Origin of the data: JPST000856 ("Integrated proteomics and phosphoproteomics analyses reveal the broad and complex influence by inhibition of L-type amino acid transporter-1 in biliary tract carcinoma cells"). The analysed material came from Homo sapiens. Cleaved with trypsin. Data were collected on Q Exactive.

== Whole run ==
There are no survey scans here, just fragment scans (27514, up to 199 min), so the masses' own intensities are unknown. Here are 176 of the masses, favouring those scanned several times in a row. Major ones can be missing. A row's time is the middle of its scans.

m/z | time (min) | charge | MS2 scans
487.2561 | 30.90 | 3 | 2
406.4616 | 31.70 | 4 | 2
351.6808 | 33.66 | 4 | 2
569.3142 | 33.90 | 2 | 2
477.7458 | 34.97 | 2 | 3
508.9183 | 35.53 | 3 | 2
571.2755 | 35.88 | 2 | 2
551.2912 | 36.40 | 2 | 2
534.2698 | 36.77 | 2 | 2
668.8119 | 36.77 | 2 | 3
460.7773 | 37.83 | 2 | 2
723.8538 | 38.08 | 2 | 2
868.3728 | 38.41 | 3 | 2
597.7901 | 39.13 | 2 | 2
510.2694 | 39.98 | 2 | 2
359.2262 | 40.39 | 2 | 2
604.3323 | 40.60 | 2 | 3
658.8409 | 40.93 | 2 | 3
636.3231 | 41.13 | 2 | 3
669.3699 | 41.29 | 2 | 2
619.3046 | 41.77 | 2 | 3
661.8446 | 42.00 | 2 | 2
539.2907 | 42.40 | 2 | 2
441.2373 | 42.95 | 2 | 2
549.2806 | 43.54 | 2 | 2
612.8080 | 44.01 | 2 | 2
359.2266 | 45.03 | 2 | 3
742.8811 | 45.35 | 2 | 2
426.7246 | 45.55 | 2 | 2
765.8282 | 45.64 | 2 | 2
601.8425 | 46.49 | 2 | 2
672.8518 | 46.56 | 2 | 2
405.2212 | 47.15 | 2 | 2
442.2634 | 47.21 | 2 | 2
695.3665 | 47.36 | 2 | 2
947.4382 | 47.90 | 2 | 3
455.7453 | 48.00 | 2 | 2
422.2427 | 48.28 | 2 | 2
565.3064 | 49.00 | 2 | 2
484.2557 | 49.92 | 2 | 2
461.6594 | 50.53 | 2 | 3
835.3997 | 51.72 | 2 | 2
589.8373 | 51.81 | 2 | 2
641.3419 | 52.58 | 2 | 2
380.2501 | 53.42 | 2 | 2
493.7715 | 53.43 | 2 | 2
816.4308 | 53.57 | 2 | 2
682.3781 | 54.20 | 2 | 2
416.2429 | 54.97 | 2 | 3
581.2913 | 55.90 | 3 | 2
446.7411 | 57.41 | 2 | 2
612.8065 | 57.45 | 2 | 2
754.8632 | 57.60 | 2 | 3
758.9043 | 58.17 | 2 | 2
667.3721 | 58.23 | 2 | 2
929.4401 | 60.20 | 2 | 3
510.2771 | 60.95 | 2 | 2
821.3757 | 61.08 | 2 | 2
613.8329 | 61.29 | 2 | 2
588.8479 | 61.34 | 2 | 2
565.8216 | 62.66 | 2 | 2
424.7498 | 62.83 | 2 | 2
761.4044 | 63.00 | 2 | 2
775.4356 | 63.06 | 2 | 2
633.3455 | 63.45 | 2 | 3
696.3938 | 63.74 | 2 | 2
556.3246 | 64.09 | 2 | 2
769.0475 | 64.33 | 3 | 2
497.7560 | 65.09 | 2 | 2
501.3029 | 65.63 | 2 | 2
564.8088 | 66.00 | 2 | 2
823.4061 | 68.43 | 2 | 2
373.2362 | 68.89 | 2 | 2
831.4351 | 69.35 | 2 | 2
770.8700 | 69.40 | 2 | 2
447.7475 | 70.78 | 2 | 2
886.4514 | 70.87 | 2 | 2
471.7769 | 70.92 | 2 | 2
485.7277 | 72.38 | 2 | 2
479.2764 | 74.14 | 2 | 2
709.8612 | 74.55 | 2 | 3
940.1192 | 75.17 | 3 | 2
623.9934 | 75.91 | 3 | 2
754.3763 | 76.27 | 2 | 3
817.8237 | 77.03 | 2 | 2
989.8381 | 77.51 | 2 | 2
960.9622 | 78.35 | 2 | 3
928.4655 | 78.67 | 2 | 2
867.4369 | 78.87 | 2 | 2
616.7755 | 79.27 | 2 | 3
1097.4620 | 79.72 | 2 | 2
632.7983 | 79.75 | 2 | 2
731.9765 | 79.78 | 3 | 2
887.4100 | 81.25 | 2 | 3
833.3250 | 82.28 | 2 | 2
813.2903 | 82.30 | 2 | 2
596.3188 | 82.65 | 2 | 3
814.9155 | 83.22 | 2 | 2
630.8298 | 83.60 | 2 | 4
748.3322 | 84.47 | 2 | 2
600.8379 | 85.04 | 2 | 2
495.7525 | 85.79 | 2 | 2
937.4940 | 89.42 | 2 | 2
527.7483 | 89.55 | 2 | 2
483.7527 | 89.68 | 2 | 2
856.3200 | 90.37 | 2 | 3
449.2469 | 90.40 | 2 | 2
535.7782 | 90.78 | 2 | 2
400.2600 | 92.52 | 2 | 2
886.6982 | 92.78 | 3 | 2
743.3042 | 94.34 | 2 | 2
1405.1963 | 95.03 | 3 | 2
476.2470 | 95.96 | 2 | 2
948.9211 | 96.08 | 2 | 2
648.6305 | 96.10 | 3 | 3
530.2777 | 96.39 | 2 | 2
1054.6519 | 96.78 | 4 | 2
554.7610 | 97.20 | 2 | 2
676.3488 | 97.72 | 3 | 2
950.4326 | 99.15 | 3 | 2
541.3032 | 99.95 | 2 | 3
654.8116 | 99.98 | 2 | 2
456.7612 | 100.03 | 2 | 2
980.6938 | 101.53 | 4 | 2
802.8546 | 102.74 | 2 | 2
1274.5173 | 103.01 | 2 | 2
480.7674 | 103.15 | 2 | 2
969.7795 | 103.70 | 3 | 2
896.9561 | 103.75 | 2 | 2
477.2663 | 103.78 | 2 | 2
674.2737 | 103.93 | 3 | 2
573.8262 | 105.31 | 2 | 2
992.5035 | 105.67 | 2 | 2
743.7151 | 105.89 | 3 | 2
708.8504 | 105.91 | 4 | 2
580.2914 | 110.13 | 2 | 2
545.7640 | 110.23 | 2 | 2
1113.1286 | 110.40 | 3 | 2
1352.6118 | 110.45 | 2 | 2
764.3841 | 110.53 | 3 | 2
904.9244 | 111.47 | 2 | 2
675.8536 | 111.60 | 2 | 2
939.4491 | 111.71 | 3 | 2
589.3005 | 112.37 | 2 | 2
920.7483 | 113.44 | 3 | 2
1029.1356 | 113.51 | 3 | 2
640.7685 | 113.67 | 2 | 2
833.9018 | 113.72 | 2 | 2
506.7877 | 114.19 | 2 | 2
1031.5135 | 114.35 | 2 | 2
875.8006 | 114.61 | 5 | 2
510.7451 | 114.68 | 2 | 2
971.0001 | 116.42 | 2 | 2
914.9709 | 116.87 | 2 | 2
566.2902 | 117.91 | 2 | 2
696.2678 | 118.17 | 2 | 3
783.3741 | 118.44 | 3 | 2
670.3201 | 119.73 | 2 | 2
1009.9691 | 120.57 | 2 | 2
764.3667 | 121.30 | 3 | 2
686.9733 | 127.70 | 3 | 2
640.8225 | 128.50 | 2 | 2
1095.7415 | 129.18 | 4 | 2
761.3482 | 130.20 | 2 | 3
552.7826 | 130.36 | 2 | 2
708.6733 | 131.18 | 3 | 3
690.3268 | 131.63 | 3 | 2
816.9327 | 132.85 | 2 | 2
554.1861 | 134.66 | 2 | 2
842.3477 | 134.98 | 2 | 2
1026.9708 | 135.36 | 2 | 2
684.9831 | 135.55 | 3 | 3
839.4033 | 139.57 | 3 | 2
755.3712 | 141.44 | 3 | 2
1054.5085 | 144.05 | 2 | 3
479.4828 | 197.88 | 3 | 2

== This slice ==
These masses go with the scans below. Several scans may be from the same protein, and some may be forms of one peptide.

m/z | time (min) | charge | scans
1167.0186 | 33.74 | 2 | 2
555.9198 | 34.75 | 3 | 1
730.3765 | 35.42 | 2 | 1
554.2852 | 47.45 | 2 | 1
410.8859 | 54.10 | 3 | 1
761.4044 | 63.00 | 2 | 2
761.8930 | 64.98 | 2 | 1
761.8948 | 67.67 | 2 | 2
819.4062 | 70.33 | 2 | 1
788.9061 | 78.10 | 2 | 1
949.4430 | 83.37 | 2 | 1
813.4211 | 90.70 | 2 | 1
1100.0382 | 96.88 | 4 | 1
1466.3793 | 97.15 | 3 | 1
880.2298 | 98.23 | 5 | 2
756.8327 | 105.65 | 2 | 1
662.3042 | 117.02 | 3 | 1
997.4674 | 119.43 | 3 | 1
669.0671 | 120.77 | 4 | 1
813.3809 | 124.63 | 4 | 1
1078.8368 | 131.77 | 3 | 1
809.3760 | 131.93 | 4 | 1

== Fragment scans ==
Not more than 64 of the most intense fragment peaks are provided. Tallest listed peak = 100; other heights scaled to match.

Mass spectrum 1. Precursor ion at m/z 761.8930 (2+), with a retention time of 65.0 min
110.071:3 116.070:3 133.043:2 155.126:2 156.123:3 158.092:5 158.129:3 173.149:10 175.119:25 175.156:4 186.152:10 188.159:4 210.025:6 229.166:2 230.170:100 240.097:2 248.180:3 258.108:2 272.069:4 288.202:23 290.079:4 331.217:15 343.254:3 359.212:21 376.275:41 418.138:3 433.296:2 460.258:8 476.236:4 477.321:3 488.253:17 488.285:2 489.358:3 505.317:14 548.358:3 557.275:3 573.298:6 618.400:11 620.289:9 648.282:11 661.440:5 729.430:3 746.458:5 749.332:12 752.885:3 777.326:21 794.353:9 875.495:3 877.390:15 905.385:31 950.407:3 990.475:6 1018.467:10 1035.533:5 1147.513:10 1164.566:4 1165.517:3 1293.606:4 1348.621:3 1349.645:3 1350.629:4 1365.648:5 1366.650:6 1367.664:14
Possible peptides:
* [+229.1629]-EQ[+0.9840]C[+57.0215]EQLEK[+229.1629]	99%
Source protein: Cytochrome b-c1 complex subunit 6, mitochondrial (UQCRH, P07919) (or a close relative)
Annotated peaks: imm. C(cam) = 133.04, tag ion = 230.17, internal-EQ-H2O = 240.10, internal-EQ = 258.11, internal-Q[+0.9840]C[+57.0215] = 290.08, a1 = 331.22, b1 = 359.21, y1 = 376.28, internal-C[+57.0215]EQ = 418.14, a2 = 460.26, b2 = 488.25, y2 = 505.32, y3 = 618.40, a3 = 620.29, b3 = 648.28, y4-NH3 = 729.43, y4 = 746.46, a4 = 749.33, parent-H2O^2 = 752.89, b4 = 777.33, y5 = 875.50, a5 = 877.39, b5 = 905.39, a6 = 990.48, b6 = 1018.47, y6 = 1035.53, b7 = 1147.51, y7 = 1164.57

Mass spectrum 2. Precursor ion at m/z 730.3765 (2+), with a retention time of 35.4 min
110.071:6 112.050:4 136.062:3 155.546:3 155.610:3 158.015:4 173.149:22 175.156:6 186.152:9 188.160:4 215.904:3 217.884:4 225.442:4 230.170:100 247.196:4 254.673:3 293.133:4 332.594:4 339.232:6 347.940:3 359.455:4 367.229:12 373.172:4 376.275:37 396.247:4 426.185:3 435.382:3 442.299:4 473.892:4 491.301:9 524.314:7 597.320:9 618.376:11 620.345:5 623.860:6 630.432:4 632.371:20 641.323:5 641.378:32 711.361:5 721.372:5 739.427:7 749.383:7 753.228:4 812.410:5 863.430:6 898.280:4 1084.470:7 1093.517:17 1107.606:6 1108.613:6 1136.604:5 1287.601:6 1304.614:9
Possible peptides:
* [+229.1629]-HTENEEDK[+229.1629]	99%
Source protein: Bifunctional coenzyme A synthase (COASY, Q13057)
Annotated peaks: imm. H = 110.07, tag ion = 230.17, a1 = 339.23, b1 = 367.23, y1 = 376.28, y2 = 491.30, b3 = 597.32, y3 = 620.35, b4 = 711.36, parent-H2O^2 = 721.37, y4 = 749.38, y5 = 863.43, b7 = 1084.47, y7 = 1093.52

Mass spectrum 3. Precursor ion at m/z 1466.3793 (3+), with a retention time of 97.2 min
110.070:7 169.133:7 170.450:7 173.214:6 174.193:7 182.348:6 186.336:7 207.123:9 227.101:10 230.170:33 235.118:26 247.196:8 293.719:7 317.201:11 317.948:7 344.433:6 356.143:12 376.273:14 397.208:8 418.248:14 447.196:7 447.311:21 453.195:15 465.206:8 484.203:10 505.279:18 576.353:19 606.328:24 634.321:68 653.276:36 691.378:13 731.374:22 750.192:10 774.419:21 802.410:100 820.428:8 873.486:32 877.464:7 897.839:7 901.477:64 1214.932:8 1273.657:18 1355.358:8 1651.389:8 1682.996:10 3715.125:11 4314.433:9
Possible peptides:
* [+229.1629]-STSEPAVPPEEAEPHTEPEEQVPVEAEPQNIEDEAK[+229.1629]	90%
Source protein: Aspartyl/asparaginyl beta-hydroxylase (ASPH, Q12797)
Annotated peaks: imm. H = 110.07, internal-PH-CO = 207.12, internal-EP = 227.10, tag ion = 230.17, internal-PH = 235.12, b1 = 317.20, internal-PEE = 356.14, y1 = 376.27, internal-EPAV = 397.21, b2 = 418.25, y2 = 447.31, internal-PPEE = 453.20, internal-EPHT = 465.21, internal-PEEQ = 484.20, b3 = 505.28, y3 = 576.35, a4 = 606.33, b4 = 634.32, internal-PPEEAE = 653.28, y4 = 691.38, b5 = 731.37, a6 = 774.42, b6 = 802.41, y5 = 820.43, a7 = 873.49, b7 = 901.48

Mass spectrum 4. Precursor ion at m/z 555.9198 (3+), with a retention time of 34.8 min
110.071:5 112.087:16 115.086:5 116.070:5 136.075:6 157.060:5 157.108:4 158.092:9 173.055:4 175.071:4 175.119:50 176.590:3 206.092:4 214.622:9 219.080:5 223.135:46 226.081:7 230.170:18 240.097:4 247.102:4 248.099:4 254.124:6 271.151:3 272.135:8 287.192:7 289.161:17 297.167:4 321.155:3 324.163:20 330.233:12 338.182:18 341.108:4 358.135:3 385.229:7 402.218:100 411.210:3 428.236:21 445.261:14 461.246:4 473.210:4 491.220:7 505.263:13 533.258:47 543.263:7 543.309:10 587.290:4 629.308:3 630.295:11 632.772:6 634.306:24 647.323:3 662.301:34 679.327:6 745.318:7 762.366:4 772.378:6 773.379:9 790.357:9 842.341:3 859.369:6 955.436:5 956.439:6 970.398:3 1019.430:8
Possible peptides:
* [+229.1629]-GDMEQNDSDNRR	99%
Source protein: Ras GTPase-activating protein-binding protein 2 (G3BP2, Q9UN86)
Annotated peaks: imm. R-NH3 = 112.09, y1-H2O = 157.11, y1-NH3 = 158.09, y1 = 175.12, y3-NH3^2 = 214.62, y3^2 = 223.14, tag ion = 230.17, internal-NR = 271.15, y4-NH3^2 = 272.14, b1 = 287.19, y5^2 = 324.16, internal-QND = 358.14, b2 = 402.22, y3-NH3 = 428.24, y3 = 445.26, internal-SDNR = 473.21, a3 = 505.26, b3 = 533.26, y4-NH3 = 543.26, y5-H2O = 629.31, y5-NH3 = 630.30, y10^2 = 632.77, a4 = 634.31, y5 = 647.32, b4 = 662.30, y6-NH3 = 745.32, a5 = 762.37, b5 = 790.36, y7-NH3 = 859.37, b7 = 1019.43

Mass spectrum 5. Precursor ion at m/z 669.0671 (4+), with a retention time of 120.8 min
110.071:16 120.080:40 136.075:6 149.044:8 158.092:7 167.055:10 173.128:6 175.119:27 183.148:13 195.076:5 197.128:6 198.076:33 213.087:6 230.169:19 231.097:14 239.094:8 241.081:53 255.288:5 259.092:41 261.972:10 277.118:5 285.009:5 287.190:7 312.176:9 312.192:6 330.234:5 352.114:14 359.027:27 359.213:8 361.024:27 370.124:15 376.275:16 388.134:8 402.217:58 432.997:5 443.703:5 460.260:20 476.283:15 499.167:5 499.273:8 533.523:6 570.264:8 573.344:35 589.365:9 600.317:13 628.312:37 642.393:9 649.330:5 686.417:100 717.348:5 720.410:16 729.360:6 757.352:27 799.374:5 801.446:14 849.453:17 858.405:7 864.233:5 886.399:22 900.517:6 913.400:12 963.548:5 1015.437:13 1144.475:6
Possible peptides:
* [+229.1629]-GDPEEEEEEEEELVDPLTTVR	99%
Source protein: Cytochrome b-c1 complex subunit 6, mitochondrial (UQCRH, P07919) (or a close relative)
Annotated peaks: y1-NH3 = 158.09, y1 = 175.12, tag ion = 230.17, b1 = 287.19, internal-PLT = 312.19, internal-EEE-H2O = 370.12, internal-EEE = 388.13, b2 = 402.22, y4 = 476.28, b3 = 499.27, y5 = 589.37, a4 = 600.32, b4 = 628.31, y6 = 686.42, a5 = 729.36, b5 = 757.35, y7 = 801.45, a6 = 858.41, b6 = 886.40, y8 = 900.52, b7 = 1015.44, b8 = 1144.48

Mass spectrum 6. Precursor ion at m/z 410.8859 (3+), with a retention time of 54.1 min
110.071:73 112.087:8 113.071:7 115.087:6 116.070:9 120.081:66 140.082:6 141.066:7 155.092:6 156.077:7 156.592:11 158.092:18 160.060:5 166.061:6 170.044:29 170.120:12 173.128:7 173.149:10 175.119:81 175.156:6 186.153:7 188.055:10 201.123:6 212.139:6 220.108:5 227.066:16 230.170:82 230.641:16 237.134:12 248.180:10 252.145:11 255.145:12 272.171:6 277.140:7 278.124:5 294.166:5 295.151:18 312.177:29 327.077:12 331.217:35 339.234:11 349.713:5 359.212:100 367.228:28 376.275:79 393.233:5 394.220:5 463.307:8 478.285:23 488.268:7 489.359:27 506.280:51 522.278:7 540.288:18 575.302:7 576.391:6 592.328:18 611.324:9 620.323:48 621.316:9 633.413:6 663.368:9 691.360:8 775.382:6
Possible peptides:
* [+229.1629]-EFNAEVHR	99%
Source protein: Large ribosomal subunit protein uL18 (RPL5, P46777)
Annotated peaks: imm. H = 110.07, imm. R-NH3 = 112.09, imm. F = 120.08, y2^2 = 156.59, y1-NH3 = 158.09, y1 = 175.12, tag ion = 230.17, internal-VH = 237.13, y2-H2O = 294.17, y2-NH3 = 295.15, y2 = 312.18, a1 = 331.22, b1 = 359.21, y3-H2O = 393.23, y3-NH3 = 394.22, a2 = 478.29, b2-H2O = 488.27, b2 = 506.28, y4-H2O = 522.28, y4 = 540.29, a3 = 592.33, y5 = 611.32, b3 = 620.32, a4 = 663.37, b4 = 691.36

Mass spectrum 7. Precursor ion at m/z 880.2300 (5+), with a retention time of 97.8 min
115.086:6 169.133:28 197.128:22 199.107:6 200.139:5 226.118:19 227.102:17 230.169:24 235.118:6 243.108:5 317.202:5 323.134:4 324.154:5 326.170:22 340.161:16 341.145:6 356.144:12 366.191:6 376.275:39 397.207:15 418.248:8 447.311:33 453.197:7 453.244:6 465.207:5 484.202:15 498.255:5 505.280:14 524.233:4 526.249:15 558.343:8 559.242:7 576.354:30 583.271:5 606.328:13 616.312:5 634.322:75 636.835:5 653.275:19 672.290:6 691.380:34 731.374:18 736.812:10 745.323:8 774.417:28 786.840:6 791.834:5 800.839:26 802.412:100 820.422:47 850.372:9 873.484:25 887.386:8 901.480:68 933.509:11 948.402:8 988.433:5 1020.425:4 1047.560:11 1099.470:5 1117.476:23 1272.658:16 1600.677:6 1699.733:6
Same neutral mass as scan 3, in a different charge state. Recurring here: scan 3's b5, b6, b7, y1, y2, y3, y4 and y5.
Possible peptides:
* [+229.1629]-STSEPAVPPEEAEPHTEPEEQVPVEAEPQNIEDEAK[+229.1629]	90%
Source protein: Aspartyl/asparaginyl beta-hydroxylase (ASPH, Q12797)
Annotated peaks: internal-VP-CO = 169.13, internal-VP = 197.13, internal-EP-CO = 199.11, internal-PQ = 226.12, internal-EP = 227.10, tag ion = 230.17, internal-PH = 235.12, internal-QN = 243.11, b1 = 317.20, internal-PPE = 324.15, internal-PVE = 326.17, internal-PQN = 340.16, internal-PEE = 356.14, y1 = 376.28, internal-EPAV = 397.21, b2 = 418.25, y2 = 447.31, internal-PPEE = 453.20, internal-PQNI = 453.24, internal-EPHT = 465.21, internal-PEEQ = 484.20, b3 = 505.28, internal-PPEEA = 524.23, internal-PVEAE = 526.25, y3-H2O = 558.34, y3 = 576.35, internal-PEEQV = 583.27, a4 = 606.33, b4-H2O = 616.31, b4 = 634.32, y9^2 = 636.84, internal-PPEEAE = 653.28, y4 = 691.38, b5 = 731.37, a6 = 774.42, b6 = 802.41, y5 = 820.42, a7 = 873.48, b7 = 901.48, y6 = 933.51, y9 = 1272.66

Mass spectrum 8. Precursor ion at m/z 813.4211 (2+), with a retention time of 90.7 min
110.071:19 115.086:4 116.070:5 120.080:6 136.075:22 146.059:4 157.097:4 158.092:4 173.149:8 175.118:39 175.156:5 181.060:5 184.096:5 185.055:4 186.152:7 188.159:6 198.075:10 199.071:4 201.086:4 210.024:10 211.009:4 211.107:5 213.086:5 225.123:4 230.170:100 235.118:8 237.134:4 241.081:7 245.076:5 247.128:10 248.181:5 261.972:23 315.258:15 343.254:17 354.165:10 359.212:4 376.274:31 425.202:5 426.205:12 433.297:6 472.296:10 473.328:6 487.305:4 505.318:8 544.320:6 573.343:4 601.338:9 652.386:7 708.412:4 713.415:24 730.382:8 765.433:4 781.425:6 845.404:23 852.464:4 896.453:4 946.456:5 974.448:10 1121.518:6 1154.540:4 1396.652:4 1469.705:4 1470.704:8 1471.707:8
Possible peptides:
* [+229.1629]-LEEQ[+0.9840]DEFEK[+229.1629]	99%
Source protein: Phosphatidylinositol-3-phosphatase SAC1 (SACM1L, Q9NTJ5)
Annotated peaks: imm. F = 120.08, tag ion = 230.17, a1 = 315.26, b1 = 343.25, y1 = 376.27, b2 = 472.30, y2-H2O = 487.31, y2 = 505.32, a3 = 573.34, b3 = 601.34, y3 = 652.39, b4 = 730.38, y4 = 781.43, b5 = 845.40, y5 = 896.45, a6 = 946.46, b6 = 974.45, b7 = 1121.52, y7 = 1154.54

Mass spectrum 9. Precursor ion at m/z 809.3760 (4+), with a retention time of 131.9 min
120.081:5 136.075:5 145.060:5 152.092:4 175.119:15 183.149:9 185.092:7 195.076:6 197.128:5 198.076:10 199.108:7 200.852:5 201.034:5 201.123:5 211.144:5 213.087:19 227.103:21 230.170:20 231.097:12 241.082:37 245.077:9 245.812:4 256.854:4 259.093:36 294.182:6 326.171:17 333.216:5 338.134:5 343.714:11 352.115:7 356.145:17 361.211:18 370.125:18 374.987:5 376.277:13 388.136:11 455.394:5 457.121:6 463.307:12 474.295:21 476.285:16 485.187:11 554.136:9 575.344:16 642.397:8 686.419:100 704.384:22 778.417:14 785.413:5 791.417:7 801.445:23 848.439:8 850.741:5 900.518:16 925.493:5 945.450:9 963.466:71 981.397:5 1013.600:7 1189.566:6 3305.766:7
Relative to scan 5, this peptide measures about 561.24 Da heavier. Recurring here: scan 5's y1, y4, y6, y7 and y8. Shifted by that mass: scan 5's b1 to 848.44 (b6 here), b2 to 963.47 (b7 here), b4 to 1189.57 (b9 here).
Possible peptides:
* [+229.1629]-MLTESGDPEEEEEEEEELVDPLTTVR	99%
Source protein: Cytochrome b-c1 complex subunit 6, mitochondrial (UQCRH, P07919) (or a close relative)
Annotated peaks: internal-SG = 145.06, y1 = 175.12, internal-PL-CO = 183.15, internal-DP-CO = 185.09, internal-PE-CO = 199.11, internal-TV = 201.12, internal-PL = 211.14, internal-DP = 213.09, internal-PE = 227.10, tag ion = 230.17, internal-TE = 231.10, internal-EE-H2O = 241.08, internal-EE = 259.09, internal-DPL = 326.17, a1 = 333.22, internal-PEE-H2O = 338.13, y6^2 = 343.71, internal-PEE = 356.15, b1 = 361.21, internal-EEE-H2O = 370.13, internal-EEE = 388.14, b2 = 474.30, y4 = 476.29, internal-PEEE = 485.19, b3 = 575.34, y6 = 686.42, b4 = 704.38, b5 = 791.42, y7 = 801.45, b6 = 848.44, y8 = 900.52, b7-H2O = 945.45, b7 = 963.47, y9 = 1013.60, b9 = 1189.57

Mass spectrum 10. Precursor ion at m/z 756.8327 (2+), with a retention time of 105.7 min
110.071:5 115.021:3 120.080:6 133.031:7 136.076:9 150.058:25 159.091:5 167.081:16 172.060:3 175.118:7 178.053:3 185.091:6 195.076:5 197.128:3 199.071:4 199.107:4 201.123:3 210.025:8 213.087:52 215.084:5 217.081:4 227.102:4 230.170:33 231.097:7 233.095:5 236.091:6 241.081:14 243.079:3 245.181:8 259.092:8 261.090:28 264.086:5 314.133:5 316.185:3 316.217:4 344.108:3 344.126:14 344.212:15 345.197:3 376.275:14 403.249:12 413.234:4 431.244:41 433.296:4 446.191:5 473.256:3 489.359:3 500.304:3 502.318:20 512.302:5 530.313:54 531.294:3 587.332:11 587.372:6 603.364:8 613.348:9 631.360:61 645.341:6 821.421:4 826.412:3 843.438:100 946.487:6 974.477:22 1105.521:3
Possible peptides:
* [+229.1629]-NSVTPDMMEEM	99%
Source protein: Large ribosomal subunit protein uL18 (RPL5, P46777)
Annotated peaks: y1 = 150.06, internal-PD-CO = 185.09, internal-TP = 199.11, internal-VT = 201.12, internal-PD = 213.09, tag ion = 230.17, internal-EE-CO = 231.10, internal-EE-H2O = 241.08, internal-EE = 259.09, y2-H2O = 261.09, internal-TPD = 314.13, a1 = 316.22, internal-PDM = 344.13, b1 = 344.21, a2 = 403.25, b2-H2O = 413.23, b2 = 431.24, a3 = 502.32, b3-H2O = 512.30, b3 = 530.31, a4 = 603.36, b4-H2O = 613.35, b4 = 631.36, b6-NH3 = 826.41, b6 = 843.44, a7 = 946.49, b7 = 974.48, b8 = 1105.52

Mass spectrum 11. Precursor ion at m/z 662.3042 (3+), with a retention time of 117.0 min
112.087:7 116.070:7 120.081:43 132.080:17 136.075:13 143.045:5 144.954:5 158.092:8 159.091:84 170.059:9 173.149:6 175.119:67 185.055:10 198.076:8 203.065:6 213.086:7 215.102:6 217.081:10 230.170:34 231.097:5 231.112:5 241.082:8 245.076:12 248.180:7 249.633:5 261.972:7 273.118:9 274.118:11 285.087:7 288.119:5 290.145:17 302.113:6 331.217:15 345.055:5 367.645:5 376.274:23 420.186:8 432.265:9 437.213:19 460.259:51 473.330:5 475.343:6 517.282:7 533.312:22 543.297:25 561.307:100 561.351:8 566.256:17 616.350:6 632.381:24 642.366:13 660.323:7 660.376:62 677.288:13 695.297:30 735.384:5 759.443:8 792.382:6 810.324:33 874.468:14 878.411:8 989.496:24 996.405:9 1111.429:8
Possible peptides:
* [+229.1629]-TETVVDDWDEEFDR	99%
Source protein: Ubiquitin carboxyl-terminal hydrolase 36 (USP36, Q9P275)
Annotated peaks: imm. R-NH3 = 112.09, imm. F = 120.08, y1-NH3 = 158.09, imm. W = 159.09, y1 = 175.12, internal-ET-H2O = 213.09, internal-VD = 215.10, internal-DE-CO = 217.08, tag ion = 230.17, internal-ET = 231.10, internal-DE = 245.08, y2-NH3 = 273.12, internal-DW-CO = 274.12, y2 = 290.15, internal-DW = 302.11, b1 = 331.22, y3-NH3 = 420.19, a2 = 432.27, y3 = 437.21, b2 = 460.26, a3 = 533.31, b3-H2O = 543.30, b3 = 561.31, y4 = 566.26, a4 = 632.38, b4-H2O = 642.37, b4 = 660.38, y5-H2O = 677.29, y5 = 695.30, b5 = 759.44, y6 = 810.32, b6 = 874.47, b7 = 989.50, y7 = 996.41, y8 = 1111.43

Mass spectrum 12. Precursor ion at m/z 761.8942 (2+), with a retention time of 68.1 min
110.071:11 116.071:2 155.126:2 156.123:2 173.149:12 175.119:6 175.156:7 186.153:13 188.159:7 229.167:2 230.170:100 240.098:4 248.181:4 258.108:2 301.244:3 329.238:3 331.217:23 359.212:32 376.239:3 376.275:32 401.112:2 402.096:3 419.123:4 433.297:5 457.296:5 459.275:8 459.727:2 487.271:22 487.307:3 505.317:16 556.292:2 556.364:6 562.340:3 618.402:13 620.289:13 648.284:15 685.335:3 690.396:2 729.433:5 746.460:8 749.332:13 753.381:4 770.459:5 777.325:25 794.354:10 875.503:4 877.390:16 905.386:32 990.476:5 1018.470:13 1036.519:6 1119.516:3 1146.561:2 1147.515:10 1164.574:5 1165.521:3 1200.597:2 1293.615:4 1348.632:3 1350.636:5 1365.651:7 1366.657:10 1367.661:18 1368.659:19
Same precursor as scan 1, but 3 min later. Recurring here: that scan's b6, b7, y1, y2, y3, y4, y5 and y7.
Possible peptides:
* [+229.1629]-EQ[+0.9840]C[+57.0215]EQLEK[+229.1629]	95%
Source protein: Cytochrome b-c1 complex subunit 6, mitochondrial (UQCRH, P07919) (or a close relative)
Annotated peaks: tag ion = 230.17, internal-EQ-H2O = 240.10, internal-EQ = 258.11, a1 = 331.22, b1 = 359.21, y1 = 376.28, internal-Q[+0.9840]C[+57.0215]E-H2O = 401.11, internal-Q[+0.9840]C[+57.0215]E = 419.12, y2-H2O = 487.31, y2 = 505.32, y3 = 618.40, a3 = 620.29, b3 = 648.28, y4-NH3 = 729.43, y4 = 746.46, a4 = 749.33, parent-NH3^2 = 753.38, b4 = 777.33, y5 = 875.50, a5 = 877.39, b5 = 905.39, a6 = 990.48, b6 = 1018.47, a7 = 1119.52, y7-H2O = 1146.56, b7 = 1147.52, y7 = 1164.57

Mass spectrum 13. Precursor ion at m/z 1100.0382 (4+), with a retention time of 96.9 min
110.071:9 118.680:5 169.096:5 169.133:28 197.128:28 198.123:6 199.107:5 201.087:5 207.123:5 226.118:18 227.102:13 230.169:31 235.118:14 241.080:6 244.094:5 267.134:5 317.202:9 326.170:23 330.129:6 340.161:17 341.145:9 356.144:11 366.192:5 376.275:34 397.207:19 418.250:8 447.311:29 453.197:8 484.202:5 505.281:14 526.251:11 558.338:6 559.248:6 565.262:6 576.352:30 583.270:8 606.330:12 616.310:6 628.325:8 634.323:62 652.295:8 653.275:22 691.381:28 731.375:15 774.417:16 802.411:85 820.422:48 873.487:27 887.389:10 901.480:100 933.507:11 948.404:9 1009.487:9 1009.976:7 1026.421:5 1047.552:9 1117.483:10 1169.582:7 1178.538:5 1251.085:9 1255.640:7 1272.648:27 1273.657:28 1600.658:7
Same neutral mass as scan 3, at another charge and at about the same time. The peaks in common include that scan's b5, b6, b7, y1, y2, y3, y4 and y5.
Possible peptides:
* [+229.1629]-STSEPAVPPEEAEPHTEPEEQVPVEAEPQNIEDEAK[+229.1629]	90%
Source protein: Aspartyl/asparaginyl beta-hydroxylase (ASPH, Q12797)
Annotated peaks: imm. H = 110.07, internal-PA = 169.10, internal-VP-CO = 169.13, internal-VP = 197.13, internal-PQ-CO = 198.12, internal-EP-CO = 199.11, internal-EA = 201.09, internal-PH-CO = 207.12, internal-PQ = 226.12, internal-EP = 227.10, tag ion = 230.17, internal-PH = 235.12, b1 = 317.20, internal-PVE = 326.17, internal-EEA = 330.13, internal-PQN = 340.16, internal-PEE = 356.14, y1 = 376.28, internal-EPAV = 397.21, b2 = 418.25, y2 = 447.31, internal-PPEE = 453.20, internal-PEEQ = 484.20, b3 = 505.28, internal-PVEAE = 526.25, y3-H2O = 558.34, y3 = 576.35, internal-PEEQV = 583.27, a4 = 606.33, b4-H2O = 616.31, y9-NH3^2 = 628.33, b4 = 634.32, internal-PPEEAE = 653.28, y4 = 691.38, b5 = 731.38, a6 = 774.42, b6 = 802.41, y5 = 820.42, a7 = 873.49, b7 = 901.48, y6 = 933.51, b17^2 = 1009.49, y7 = 1047.55, b21^2 = 1251.09, y9-NH3 = 1255.64, y9 = 1272.65, y9+i = 1273.66

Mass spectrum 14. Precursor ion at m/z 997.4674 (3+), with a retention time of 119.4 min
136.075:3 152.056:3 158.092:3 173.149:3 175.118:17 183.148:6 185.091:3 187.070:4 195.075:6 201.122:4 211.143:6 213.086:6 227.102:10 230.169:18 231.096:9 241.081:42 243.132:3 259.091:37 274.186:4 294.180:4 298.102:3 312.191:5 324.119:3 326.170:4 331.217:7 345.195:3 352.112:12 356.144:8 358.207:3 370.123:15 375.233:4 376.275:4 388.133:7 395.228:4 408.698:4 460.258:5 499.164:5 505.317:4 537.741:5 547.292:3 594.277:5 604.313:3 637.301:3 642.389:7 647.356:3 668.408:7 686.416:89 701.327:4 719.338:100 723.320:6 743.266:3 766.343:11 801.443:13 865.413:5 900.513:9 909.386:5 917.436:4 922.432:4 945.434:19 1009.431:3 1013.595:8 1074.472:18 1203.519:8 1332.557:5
Compared with scan 9, the neutral mass is about 244.09 Da lighter. Recurring here: that scan's y1, y6, y7, y8 and y9.
Possible peptides:
* [+229.1629]-TESGDPEEEEEEEEELVDPLTTVR	90%
Source protein: Cytochrome b-c1 complex subunit 6, mitochondrial (UQCRH, P07919) (or a close relative)
Annotated peaks: y1-NH3 = 158.09, y1 = 175.12, internal-PL-CO = 183.15, internal-DP-CO = 185.09, internal-TV = 201.12, internal-PL = 211.14, internal-DP = 213.09, internal-PE = 227.10, tag ion = 230.17, internal-EE-CO = 231.10, internal-EE-H2O = 241.08, internal-EL = 243.13, internal-EE = 259.09, y2 = 274.19, internal-PLT-H2O = 294.18, internal-PLT = 312.19, internal-DPL = 326.17, b1 = 331.22, internal-PEE = 356.14, y3-NH3 = 358.21, internal-EEE-H2O = 370.12, y3 = 375.23, internal-EEE = 388.13, b2 = 460.26, b3 = 547.29, b4 = 604.31, y6-H2O = 668.41, y6 = 686.42, b5-H2O = 701.33, b5 = 719.34, internal-PEEEEE = 743.27, y7 = 801.44, y8 = 900.51, a7 = 917.44, b7 = 945.43, y9 = 1013.60, b8 = 1074.47, b9 = 1203.52, b10 = 1332.56

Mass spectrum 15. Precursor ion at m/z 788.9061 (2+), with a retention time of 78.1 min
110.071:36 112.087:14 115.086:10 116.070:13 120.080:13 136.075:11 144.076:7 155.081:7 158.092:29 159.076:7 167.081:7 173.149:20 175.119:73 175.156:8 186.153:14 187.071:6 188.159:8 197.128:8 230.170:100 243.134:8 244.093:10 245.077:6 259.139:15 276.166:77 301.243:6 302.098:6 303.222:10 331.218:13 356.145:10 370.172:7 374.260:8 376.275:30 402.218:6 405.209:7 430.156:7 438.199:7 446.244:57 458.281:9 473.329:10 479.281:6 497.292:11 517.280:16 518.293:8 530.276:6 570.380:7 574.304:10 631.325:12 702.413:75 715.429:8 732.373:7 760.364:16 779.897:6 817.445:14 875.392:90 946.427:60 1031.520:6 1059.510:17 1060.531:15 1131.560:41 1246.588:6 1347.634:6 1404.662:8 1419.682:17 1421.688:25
Possible peptides:
* [+229.1629]-TDAGGEDAILQ[+0.9840]TR	99%
Source protein: Ubiquitin-like-conjugating enzyme ATG3 (ATG3, Q9NT62)
Annotated peaks: imm. R-NH3 = 112.09, y1-NH3 = 158.09, internal-DA-CO = 159.08, y1 = 175.12, internal-DA = 187.07, tag ion = 230.17, internal-LQ[+0.9840] = 243.13, internal-DAG = 244.09, internal-ED = 245.08, y2-NH3 = 259.14, y2 = 276.17, internal-GED = 302.10, a1 = 303.22, b1 = 331.22, y3 = 405.21, b2 = 446.24, b3 = 517.28, y4 = 518.29, b4 = 574.30, b5 = 631.33, y6 = 702.41, a6 = 732.37, b6 = 760.36, parent-H2O^2 = 779.90, y7 = 817.45, b7 = 875.39, b8 = 946.43, a9 = 1031.52, b9 = 1059.51, y10 = 1060.53, y11 = 1131.56, y12 = 1246.59

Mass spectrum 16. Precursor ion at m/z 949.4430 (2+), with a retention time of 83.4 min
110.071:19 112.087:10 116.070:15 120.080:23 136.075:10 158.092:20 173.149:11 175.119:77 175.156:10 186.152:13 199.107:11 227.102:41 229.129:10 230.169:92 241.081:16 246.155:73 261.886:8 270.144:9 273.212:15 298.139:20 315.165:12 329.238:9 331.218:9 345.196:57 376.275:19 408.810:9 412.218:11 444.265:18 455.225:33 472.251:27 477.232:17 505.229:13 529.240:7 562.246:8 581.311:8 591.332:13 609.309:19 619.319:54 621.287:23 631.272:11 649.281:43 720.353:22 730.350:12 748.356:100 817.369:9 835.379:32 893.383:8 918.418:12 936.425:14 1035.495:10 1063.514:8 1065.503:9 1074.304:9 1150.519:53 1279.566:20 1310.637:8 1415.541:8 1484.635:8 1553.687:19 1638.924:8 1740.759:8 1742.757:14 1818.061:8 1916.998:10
Possible peptides:
* [+229.1629]-DC[+57.0215]GSVSTVDEFPEAR	99%
Source protein: OTU domain-containing protein 4 (OTUD4, Q01804)
Annotated peaks: imm. R-NH3 = 112.09, imm. F = 120.08, y1-NH3 = 158.09, y1 = 175.12, internal-PE-CO = 199.11, internal-PE = 227.10, y2-NH3 = 229.13, tag ion = 230.17, y2 = 246.16, internal-PEA = 298.14, b1 = 345.20, y4-NH3 = 455.23, y4 = 472.25, a2 = 477.23, b2 = 505.23, b3 = 562.25, y5 = 619.32, a4 = 621.29, b4-H2O = 631.27, b4 = 649.28, a5 = 720.35, b5 = 748.36, b6-H2O = 817.37, b6 = 835.38, b7-H2O = 918.42, b7 = 936.43, b8 = 1035.50, b9 = 1150.52, b10 = 1279.57, y14 = 1553.69

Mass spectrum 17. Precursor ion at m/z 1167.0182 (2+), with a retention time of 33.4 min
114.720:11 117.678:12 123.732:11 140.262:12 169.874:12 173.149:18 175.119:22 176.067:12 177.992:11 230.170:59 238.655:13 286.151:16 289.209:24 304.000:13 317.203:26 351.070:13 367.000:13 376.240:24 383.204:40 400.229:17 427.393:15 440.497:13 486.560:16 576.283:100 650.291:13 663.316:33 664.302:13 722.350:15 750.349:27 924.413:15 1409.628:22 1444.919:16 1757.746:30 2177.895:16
Possible peptides:
* [+229.1629]-SSGN[+0.9840]SSSSGSGSGSTSAGSSSPGAR	90%
Source protein: Aspartyl/asparaginyl beta-hydroxylase (ASPH, Q12797)
Annotated peaks: y1 = 175.12, tag ion = 230.17, y3-NH3 = 286.15, a1 = 289.21, b1 = 317.20, a2 = 376.24, y4-NH3 = 383.20, y4 = 400.23, b4 = 576.28, b5 = 663.32, a6 = 722.35, b6 = 750.35, b8 = 924.41, y17 = 1409.63, y21 = 1757.75

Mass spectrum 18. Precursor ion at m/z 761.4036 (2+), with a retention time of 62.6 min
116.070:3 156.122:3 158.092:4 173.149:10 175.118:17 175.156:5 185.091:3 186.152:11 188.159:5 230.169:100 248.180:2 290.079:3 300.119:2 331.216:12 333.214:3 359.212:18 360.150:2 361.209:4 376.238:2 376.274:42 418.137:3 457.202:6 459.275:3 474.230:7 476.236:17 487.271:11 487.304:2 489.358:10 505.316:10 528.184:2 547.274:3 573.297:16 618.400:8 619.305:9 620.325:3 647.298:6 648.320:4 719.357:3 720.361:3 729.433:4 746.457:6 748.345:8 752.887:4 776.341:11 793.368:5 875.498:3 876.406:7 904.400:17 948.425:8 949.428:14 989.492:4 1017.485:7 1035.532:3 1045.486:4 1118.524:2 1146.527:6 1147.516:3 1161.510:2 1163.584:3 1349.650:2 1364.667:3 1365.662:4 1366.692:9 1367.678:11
Relative to scan 1, the neutral mass is about 0.98 Da lighter. Recurring here: scan 1's b1, y1, y2, y3, y4, y5 and y6. Moved by the same mass: that scan's b2 to 487.27, b3 to 647.30, b4 to 776.34, b5 to 904.40, b6 to 1017.49.
Possible peptides:
* [+229.1629]-EQC[+57.0215]EQLEK[+229.1629]	99%
Source protein: Cytochrome b-c1 complex subunit 6, mitochondrial (UQCRH, P07919) (or a close relative)
Annotated peaks: tag ion = 230.17, a1 = 331.22, b1 = 359.21, y1 = 376.27, internal-QC[+57.0215]E = 418.14, a2 = 459.28, b2 = 487.27, y2-H2O = 487.30, y2 = 505.32, y7-H2O^2 = 573.30, y3 = 618.40, a3 = 619.31, b3 = 647.30, y4-NH3 = 729.43, y4 = 746.46, a4 = 748.35, parent-NH3^2 = 752.89, b4 = 776.34, y5 = 875.50, a5 = 876.41, b5 = 904.40, a6 = 989.49, b6 = 1017.49, y6 = 1035.53, a7 = 1118.52, b7 = 1146.53, y7 = 1163.58
Likely also present: [+229.1629]-MDATANDVPSDR (2+, m/z 760.86): y1 = 175.12, y4 = 474.23, b2 = 476.24, b3 = 547.27, b4 = 648.32, b5 = 719.36, b7 = 948.43, y10 = 1045.49

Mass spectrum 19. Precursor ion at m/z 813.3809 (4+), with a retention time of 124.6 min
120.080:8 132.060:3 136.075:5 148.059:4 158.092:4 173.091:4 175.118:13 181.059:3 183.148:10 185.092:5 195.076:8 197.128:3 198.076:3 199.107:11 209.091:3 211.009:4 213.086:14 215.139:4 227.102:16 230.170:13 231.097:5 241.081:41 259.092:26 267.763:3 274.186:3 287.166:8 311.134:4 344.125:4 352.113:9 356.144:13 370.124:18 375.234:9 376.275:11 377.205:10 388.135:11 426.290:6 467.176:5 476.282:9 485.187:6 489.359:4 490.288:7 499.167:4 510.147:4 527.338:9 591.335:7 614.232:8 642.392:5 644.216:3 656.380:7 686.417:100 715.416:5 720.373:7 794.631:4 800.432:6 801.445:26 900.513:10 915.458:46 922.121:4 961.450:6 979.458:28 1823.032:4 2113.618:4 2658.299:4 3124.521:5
Against scan 9, this peptide measures about 16.02 Da heavier. Recurring here: scan 9's y1, y4, y6, y7 and y8.
Possible peptides:
* [+229.1629]-M[+15.9949]LTESGDPEEEEEEEEELVDPLTTVR	90%
Source protein: Cytochrome b-c1 complex subunit 6, mitochondrial (UQCRH, P07919) (or a close relative)
Annotated peaks: y1-NH3 = 158.09, y1 = 175.12, tag ion = 230.17, y2 = 274.19, internal-PEE = 356.14, internal-EEE-H2O = 370.12, y3 = 375.23, b1 = 377.21, internal-EEE = 388.14, b2-CH4SO = 426.29, y4 = 476.28, internal-PEEE = 485.19, b2 = 490.29, b3-CH4SO = 527.34, b3 = 591.34, internal-PEEEE = 614.23, b4-CH4SO = 656.38, y6 = 686.42, b4 = 720.37, b6-CH4SO = 800.43, y7 = 801.45, y8 = 900.51, b7-CH4SO = 915.46, b7-H2O = 961.45, b7 = 979.46

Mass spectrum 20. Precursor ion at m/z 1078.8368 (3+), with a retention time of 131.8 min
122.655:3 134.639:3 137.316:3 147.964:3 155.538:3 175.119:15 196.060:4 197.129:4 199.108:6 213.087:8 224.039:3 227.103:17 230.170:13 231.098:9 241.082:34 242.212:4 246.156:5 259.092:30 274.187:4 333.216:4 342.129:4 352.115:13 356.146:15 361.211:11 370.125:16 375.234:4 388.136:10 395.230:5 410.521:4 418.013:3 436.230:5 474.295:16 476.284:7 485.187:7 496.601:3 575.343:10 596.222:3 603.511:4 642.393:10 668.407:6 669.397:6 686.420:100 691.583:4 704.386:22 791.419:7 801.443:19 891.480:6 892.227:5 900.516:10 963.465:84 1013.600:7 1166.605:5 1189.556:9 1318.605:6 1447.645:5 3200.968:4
Same neutral mass as scan 9, at another charge and at about the same time. Shared peaks include scan 9's b7, b9, y1, y4, y6, y7, y8 and y9.
Possible peptides:
* [+229.1629]-MLTESGDPEEEEEEEEELVDPLTTVR	99%
Source protein: Cytochrome b-c1 complex subunit 6, mitochondrial (UQCRH, P07919) (or a close relative)
Annotated peaks: y1 = 175.12, internal-PE-CO = 199.11, internal-DP = 213.09, internal-PE = 227.10, tag ion = 230.17, internal-TE = 231.10, internal-EE-H2O = 241.08, internal-EE = 259.09, y2 = 274.19, a1 = 333.22, internal-DPE = 342.13, internal-PEE = 356.15, b1 = 361.21, internal-EEE-H2O = 370.13, y3 = 375.23, internal-EEE = 388.14, b2 = 474.30, y4 = 476.28, internal-PEEE = 485.19, b3 = 575.34, y6-H2O = 668.41, y6-NH3 = 669.40, y6 = 686.42, b4 = 704.39, b5 = 791.42, y7 = 801.44, y8 = 900.52, b7 = 963.47, y9 = 1013.60, b9 = 1189.56, b10 = 1318.61, b11 = 1447.65

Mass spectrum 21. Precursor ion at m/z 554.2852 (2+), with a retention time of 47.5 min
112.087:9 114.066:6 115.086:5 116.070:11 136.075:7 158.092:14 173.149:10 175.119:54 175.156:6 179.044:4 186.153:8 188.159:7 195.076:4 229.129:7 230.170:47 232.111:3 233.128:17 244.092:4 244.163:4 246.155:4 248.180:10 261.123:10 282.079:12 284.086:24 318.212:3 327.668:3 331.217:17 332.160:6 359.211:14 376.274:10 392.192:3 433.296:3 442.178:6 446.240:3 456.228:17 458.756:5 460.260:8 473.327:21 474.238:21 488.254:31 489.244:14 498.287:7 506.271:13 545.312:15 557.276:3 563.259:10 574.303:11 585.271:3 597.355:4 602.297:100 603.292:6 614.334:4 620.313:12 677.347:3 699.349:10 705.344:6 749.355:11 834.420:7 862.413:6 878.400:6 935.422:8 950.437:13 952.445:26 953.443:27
Possible peptides:
* [+229.1629]-EENPYAR	99%
Source protein: Pituitary tumor-transforming gene 1 protein-interacting protein (PTTG1IP, P53801)
Annotated peaks: imm. R-NH3 = 112.09, imm. Y = 136.08, y1-NH3 = 158.09, y1 = 175.12, y2-NH3 = 229.13, tag ion = 230.17, internal-PY-CO = 233.13, internal-EN = 244.09, y2 = 246.16, internal-PY = 261.12, a1 = 331.22, internal-PYA = 332.16, b1 = 359.21, y3-NH3 = 392.19, a2 = 460.26, b2 = 488.25, y4-NH3 = 489.24, y4 = 506.27, a3 = 574.30, b3-NH3 = 585.27, b3 = 602.30, y5-NH3 = 603.29, y5 = 620.31, b4 = 699.35, y6 = 749.36, a5 = 834.42, b5 = 862.41

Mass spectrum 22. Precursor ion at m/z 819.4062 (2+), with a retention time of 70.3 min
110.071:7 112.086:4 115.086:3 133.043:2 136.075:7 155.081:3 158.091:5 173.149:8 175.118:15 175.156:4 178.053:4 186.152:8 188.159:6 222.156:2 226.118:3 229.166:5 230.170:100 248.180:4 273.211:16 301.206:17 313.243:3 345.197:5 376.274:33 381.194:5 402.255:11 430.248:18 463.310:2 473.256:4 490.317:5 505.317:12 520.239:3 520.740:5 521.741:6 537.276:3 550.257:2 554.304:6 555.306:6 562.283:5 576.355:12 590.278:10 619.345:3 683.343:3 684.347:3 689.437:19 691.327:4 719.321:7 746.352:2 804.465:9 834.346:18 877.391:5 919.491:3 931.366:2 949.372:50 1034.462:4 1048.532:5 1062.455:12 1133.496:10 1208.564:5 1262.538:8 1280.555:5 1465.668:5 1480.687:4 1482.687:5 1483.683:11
Possible peptides:
* [+229.1629]-AQ[+0.9840]C[+57.0215]EDDLAEK[+229.1629]	99%
Source protein: Aspartyl/asparaginyl beta-hydroxylase (ASPH, Q12797)
Annotated peaks: imm. C(cam) = 133.04, tag ion = 230.17, a1 = 273.21, b1 = 301.21, y1 = 376.27, a2 = 402.26, b2 = 430.25, y2 = 505.32, a3 = 562.28, y3 = 576.36, b3 = 590.28, y4 = 689.44, a4 = 691.33, b4 = 719.32, y5 = 804.47, b5 = 834.35, y6 = 919.49, b6-H2O = 931.37, b6 = 949.37, a7 = 1034.46, y7 = 1048.53, b7 = 1062.46, b8 = 1133.50, y8 = 1208.56, b9 = 1262.54

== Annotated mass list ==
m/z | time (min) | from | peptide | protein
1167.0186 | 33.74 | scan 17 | [+229.1629]-SSGN[+0.9840]SSSSGSGSGSTSAGSSSPGAR | ASPH
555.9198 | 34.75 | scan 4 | [+229.1629]-GDMEQNDSDNRR | G3BP2
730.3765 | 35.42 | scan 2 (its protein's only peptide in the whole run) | [+229.1629]-HTENEEDK[+229.1629] | COASY (rests on one peptide)
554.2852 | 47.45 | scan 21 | [+229.1629]-EENPYAR | PTTG1IP
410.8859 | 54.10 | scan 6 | [+229.1629]-EFNAEVHR | RPL5
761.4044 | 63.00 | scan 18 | [+229.1629]-EQC[+57.0215]EQLEK[+229.1629] | UQCRH (or a close relative)
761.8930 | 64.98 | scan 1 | [+229.1629]-EQ[+0.9840]C[+57.0215]EQLEK[+229.1629] | UQCRH (or a close relative)
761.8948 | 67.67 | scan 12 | [+229.1629]-EQ[+0.9840]C[+57.0215]EQLEK[+229.1629] | UQCRH (or a close relative)
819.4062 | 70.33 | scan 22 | [+229.1629]-AQ[+0.9840]C[+57.0215]EDDLAEK[+229.1629] | ASPH
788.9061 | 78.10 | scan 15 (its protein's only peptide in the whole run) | [+229.1629]-TDAGGEDAILQ[+0.9840]TR | ATG3 (rests on one peptide)
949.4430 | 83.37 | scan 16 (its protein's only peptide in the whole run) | [+229.1629]-DC[+57.0215]GSVSTVDEFPEAR | OTUD4 (rests on one peptide)
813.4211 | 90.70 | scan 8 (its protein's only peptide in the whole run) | [+229.1629]-LEEQ[+0.9840]DEFEK[+229.1629] | SACM1L (rests on one peptide)
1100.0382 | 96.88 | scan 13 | [+229.1629]-STSEPAVPPEEAEPHTEPEEQVPVEAEPQNIEDEAK[+229.1629] | ASPH
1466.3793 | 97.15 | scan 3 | [+229.1629]-STSEPAVPPEEAEPHTEPEEQVPVEAEPQNIEDEAK[+229.1629] | ASPH
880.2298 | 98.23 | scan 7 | [+229.1629]-STSEPAVPPEEAEPHTEPEEQVPVEAEPQNIEDEAK[+229.1629] | ASPH
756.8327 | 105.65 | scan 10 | [+229.1629]-NSVTPDMMEEM | RPL5
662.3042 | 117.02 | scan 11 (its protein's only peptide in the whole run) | [+229.1629]-TETVVDDWDEEFDR | USP36 (rests on one peptide)
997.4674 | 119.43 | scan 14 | [+229.1629]-TESGDPEEEEEEEEELVDPLTTVR | UQCRH (or a close relative)
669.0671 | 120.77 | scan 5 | [+229.1629]-GDPEEEEEEEEELVDPLTTVR | UQCRH (or a close relative)
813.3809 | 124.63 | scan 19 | [+229.1629]-M[+15.9949]LTESGDPEEEEEEEEELVDPLTTVR | UQCRH (or a close relative)
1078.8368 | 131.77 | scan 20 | [+229.1629]-MLTESGDPEEEEEEEEELVDPLTTVR | UQCRH (or a close relative)
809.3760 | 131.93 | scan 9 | [+229.1629]-MLTESGDPEEEEEEEEELVDPLTTVR | UQCRH (or a close relative)

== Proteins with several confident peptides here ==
- Scans 1, 5, 9, 12, 14, 18, 19 and 20: 4 peptides of Cytochrome b-c1 complex subunit 6, mitochondrial (UQCRH, P07919). These scans cover residues 9-42 of its 91 residues. Each could also come from a close relative.
- Scans 3, 7, 13, 17 and 22: 3 peptides of Aspartyl/asparaginyl beta-hydroxylase (ASPH, Q12797). These scans cover residues 9-33, 113-148 and 382-391 of its 758 residues.
- Scans 6 and 10: 2 peptides of Large ribosomal subunit protein uL18 (RPL5, P46777). These scans cover residues 189-196 and 229-239 of its 297 residues.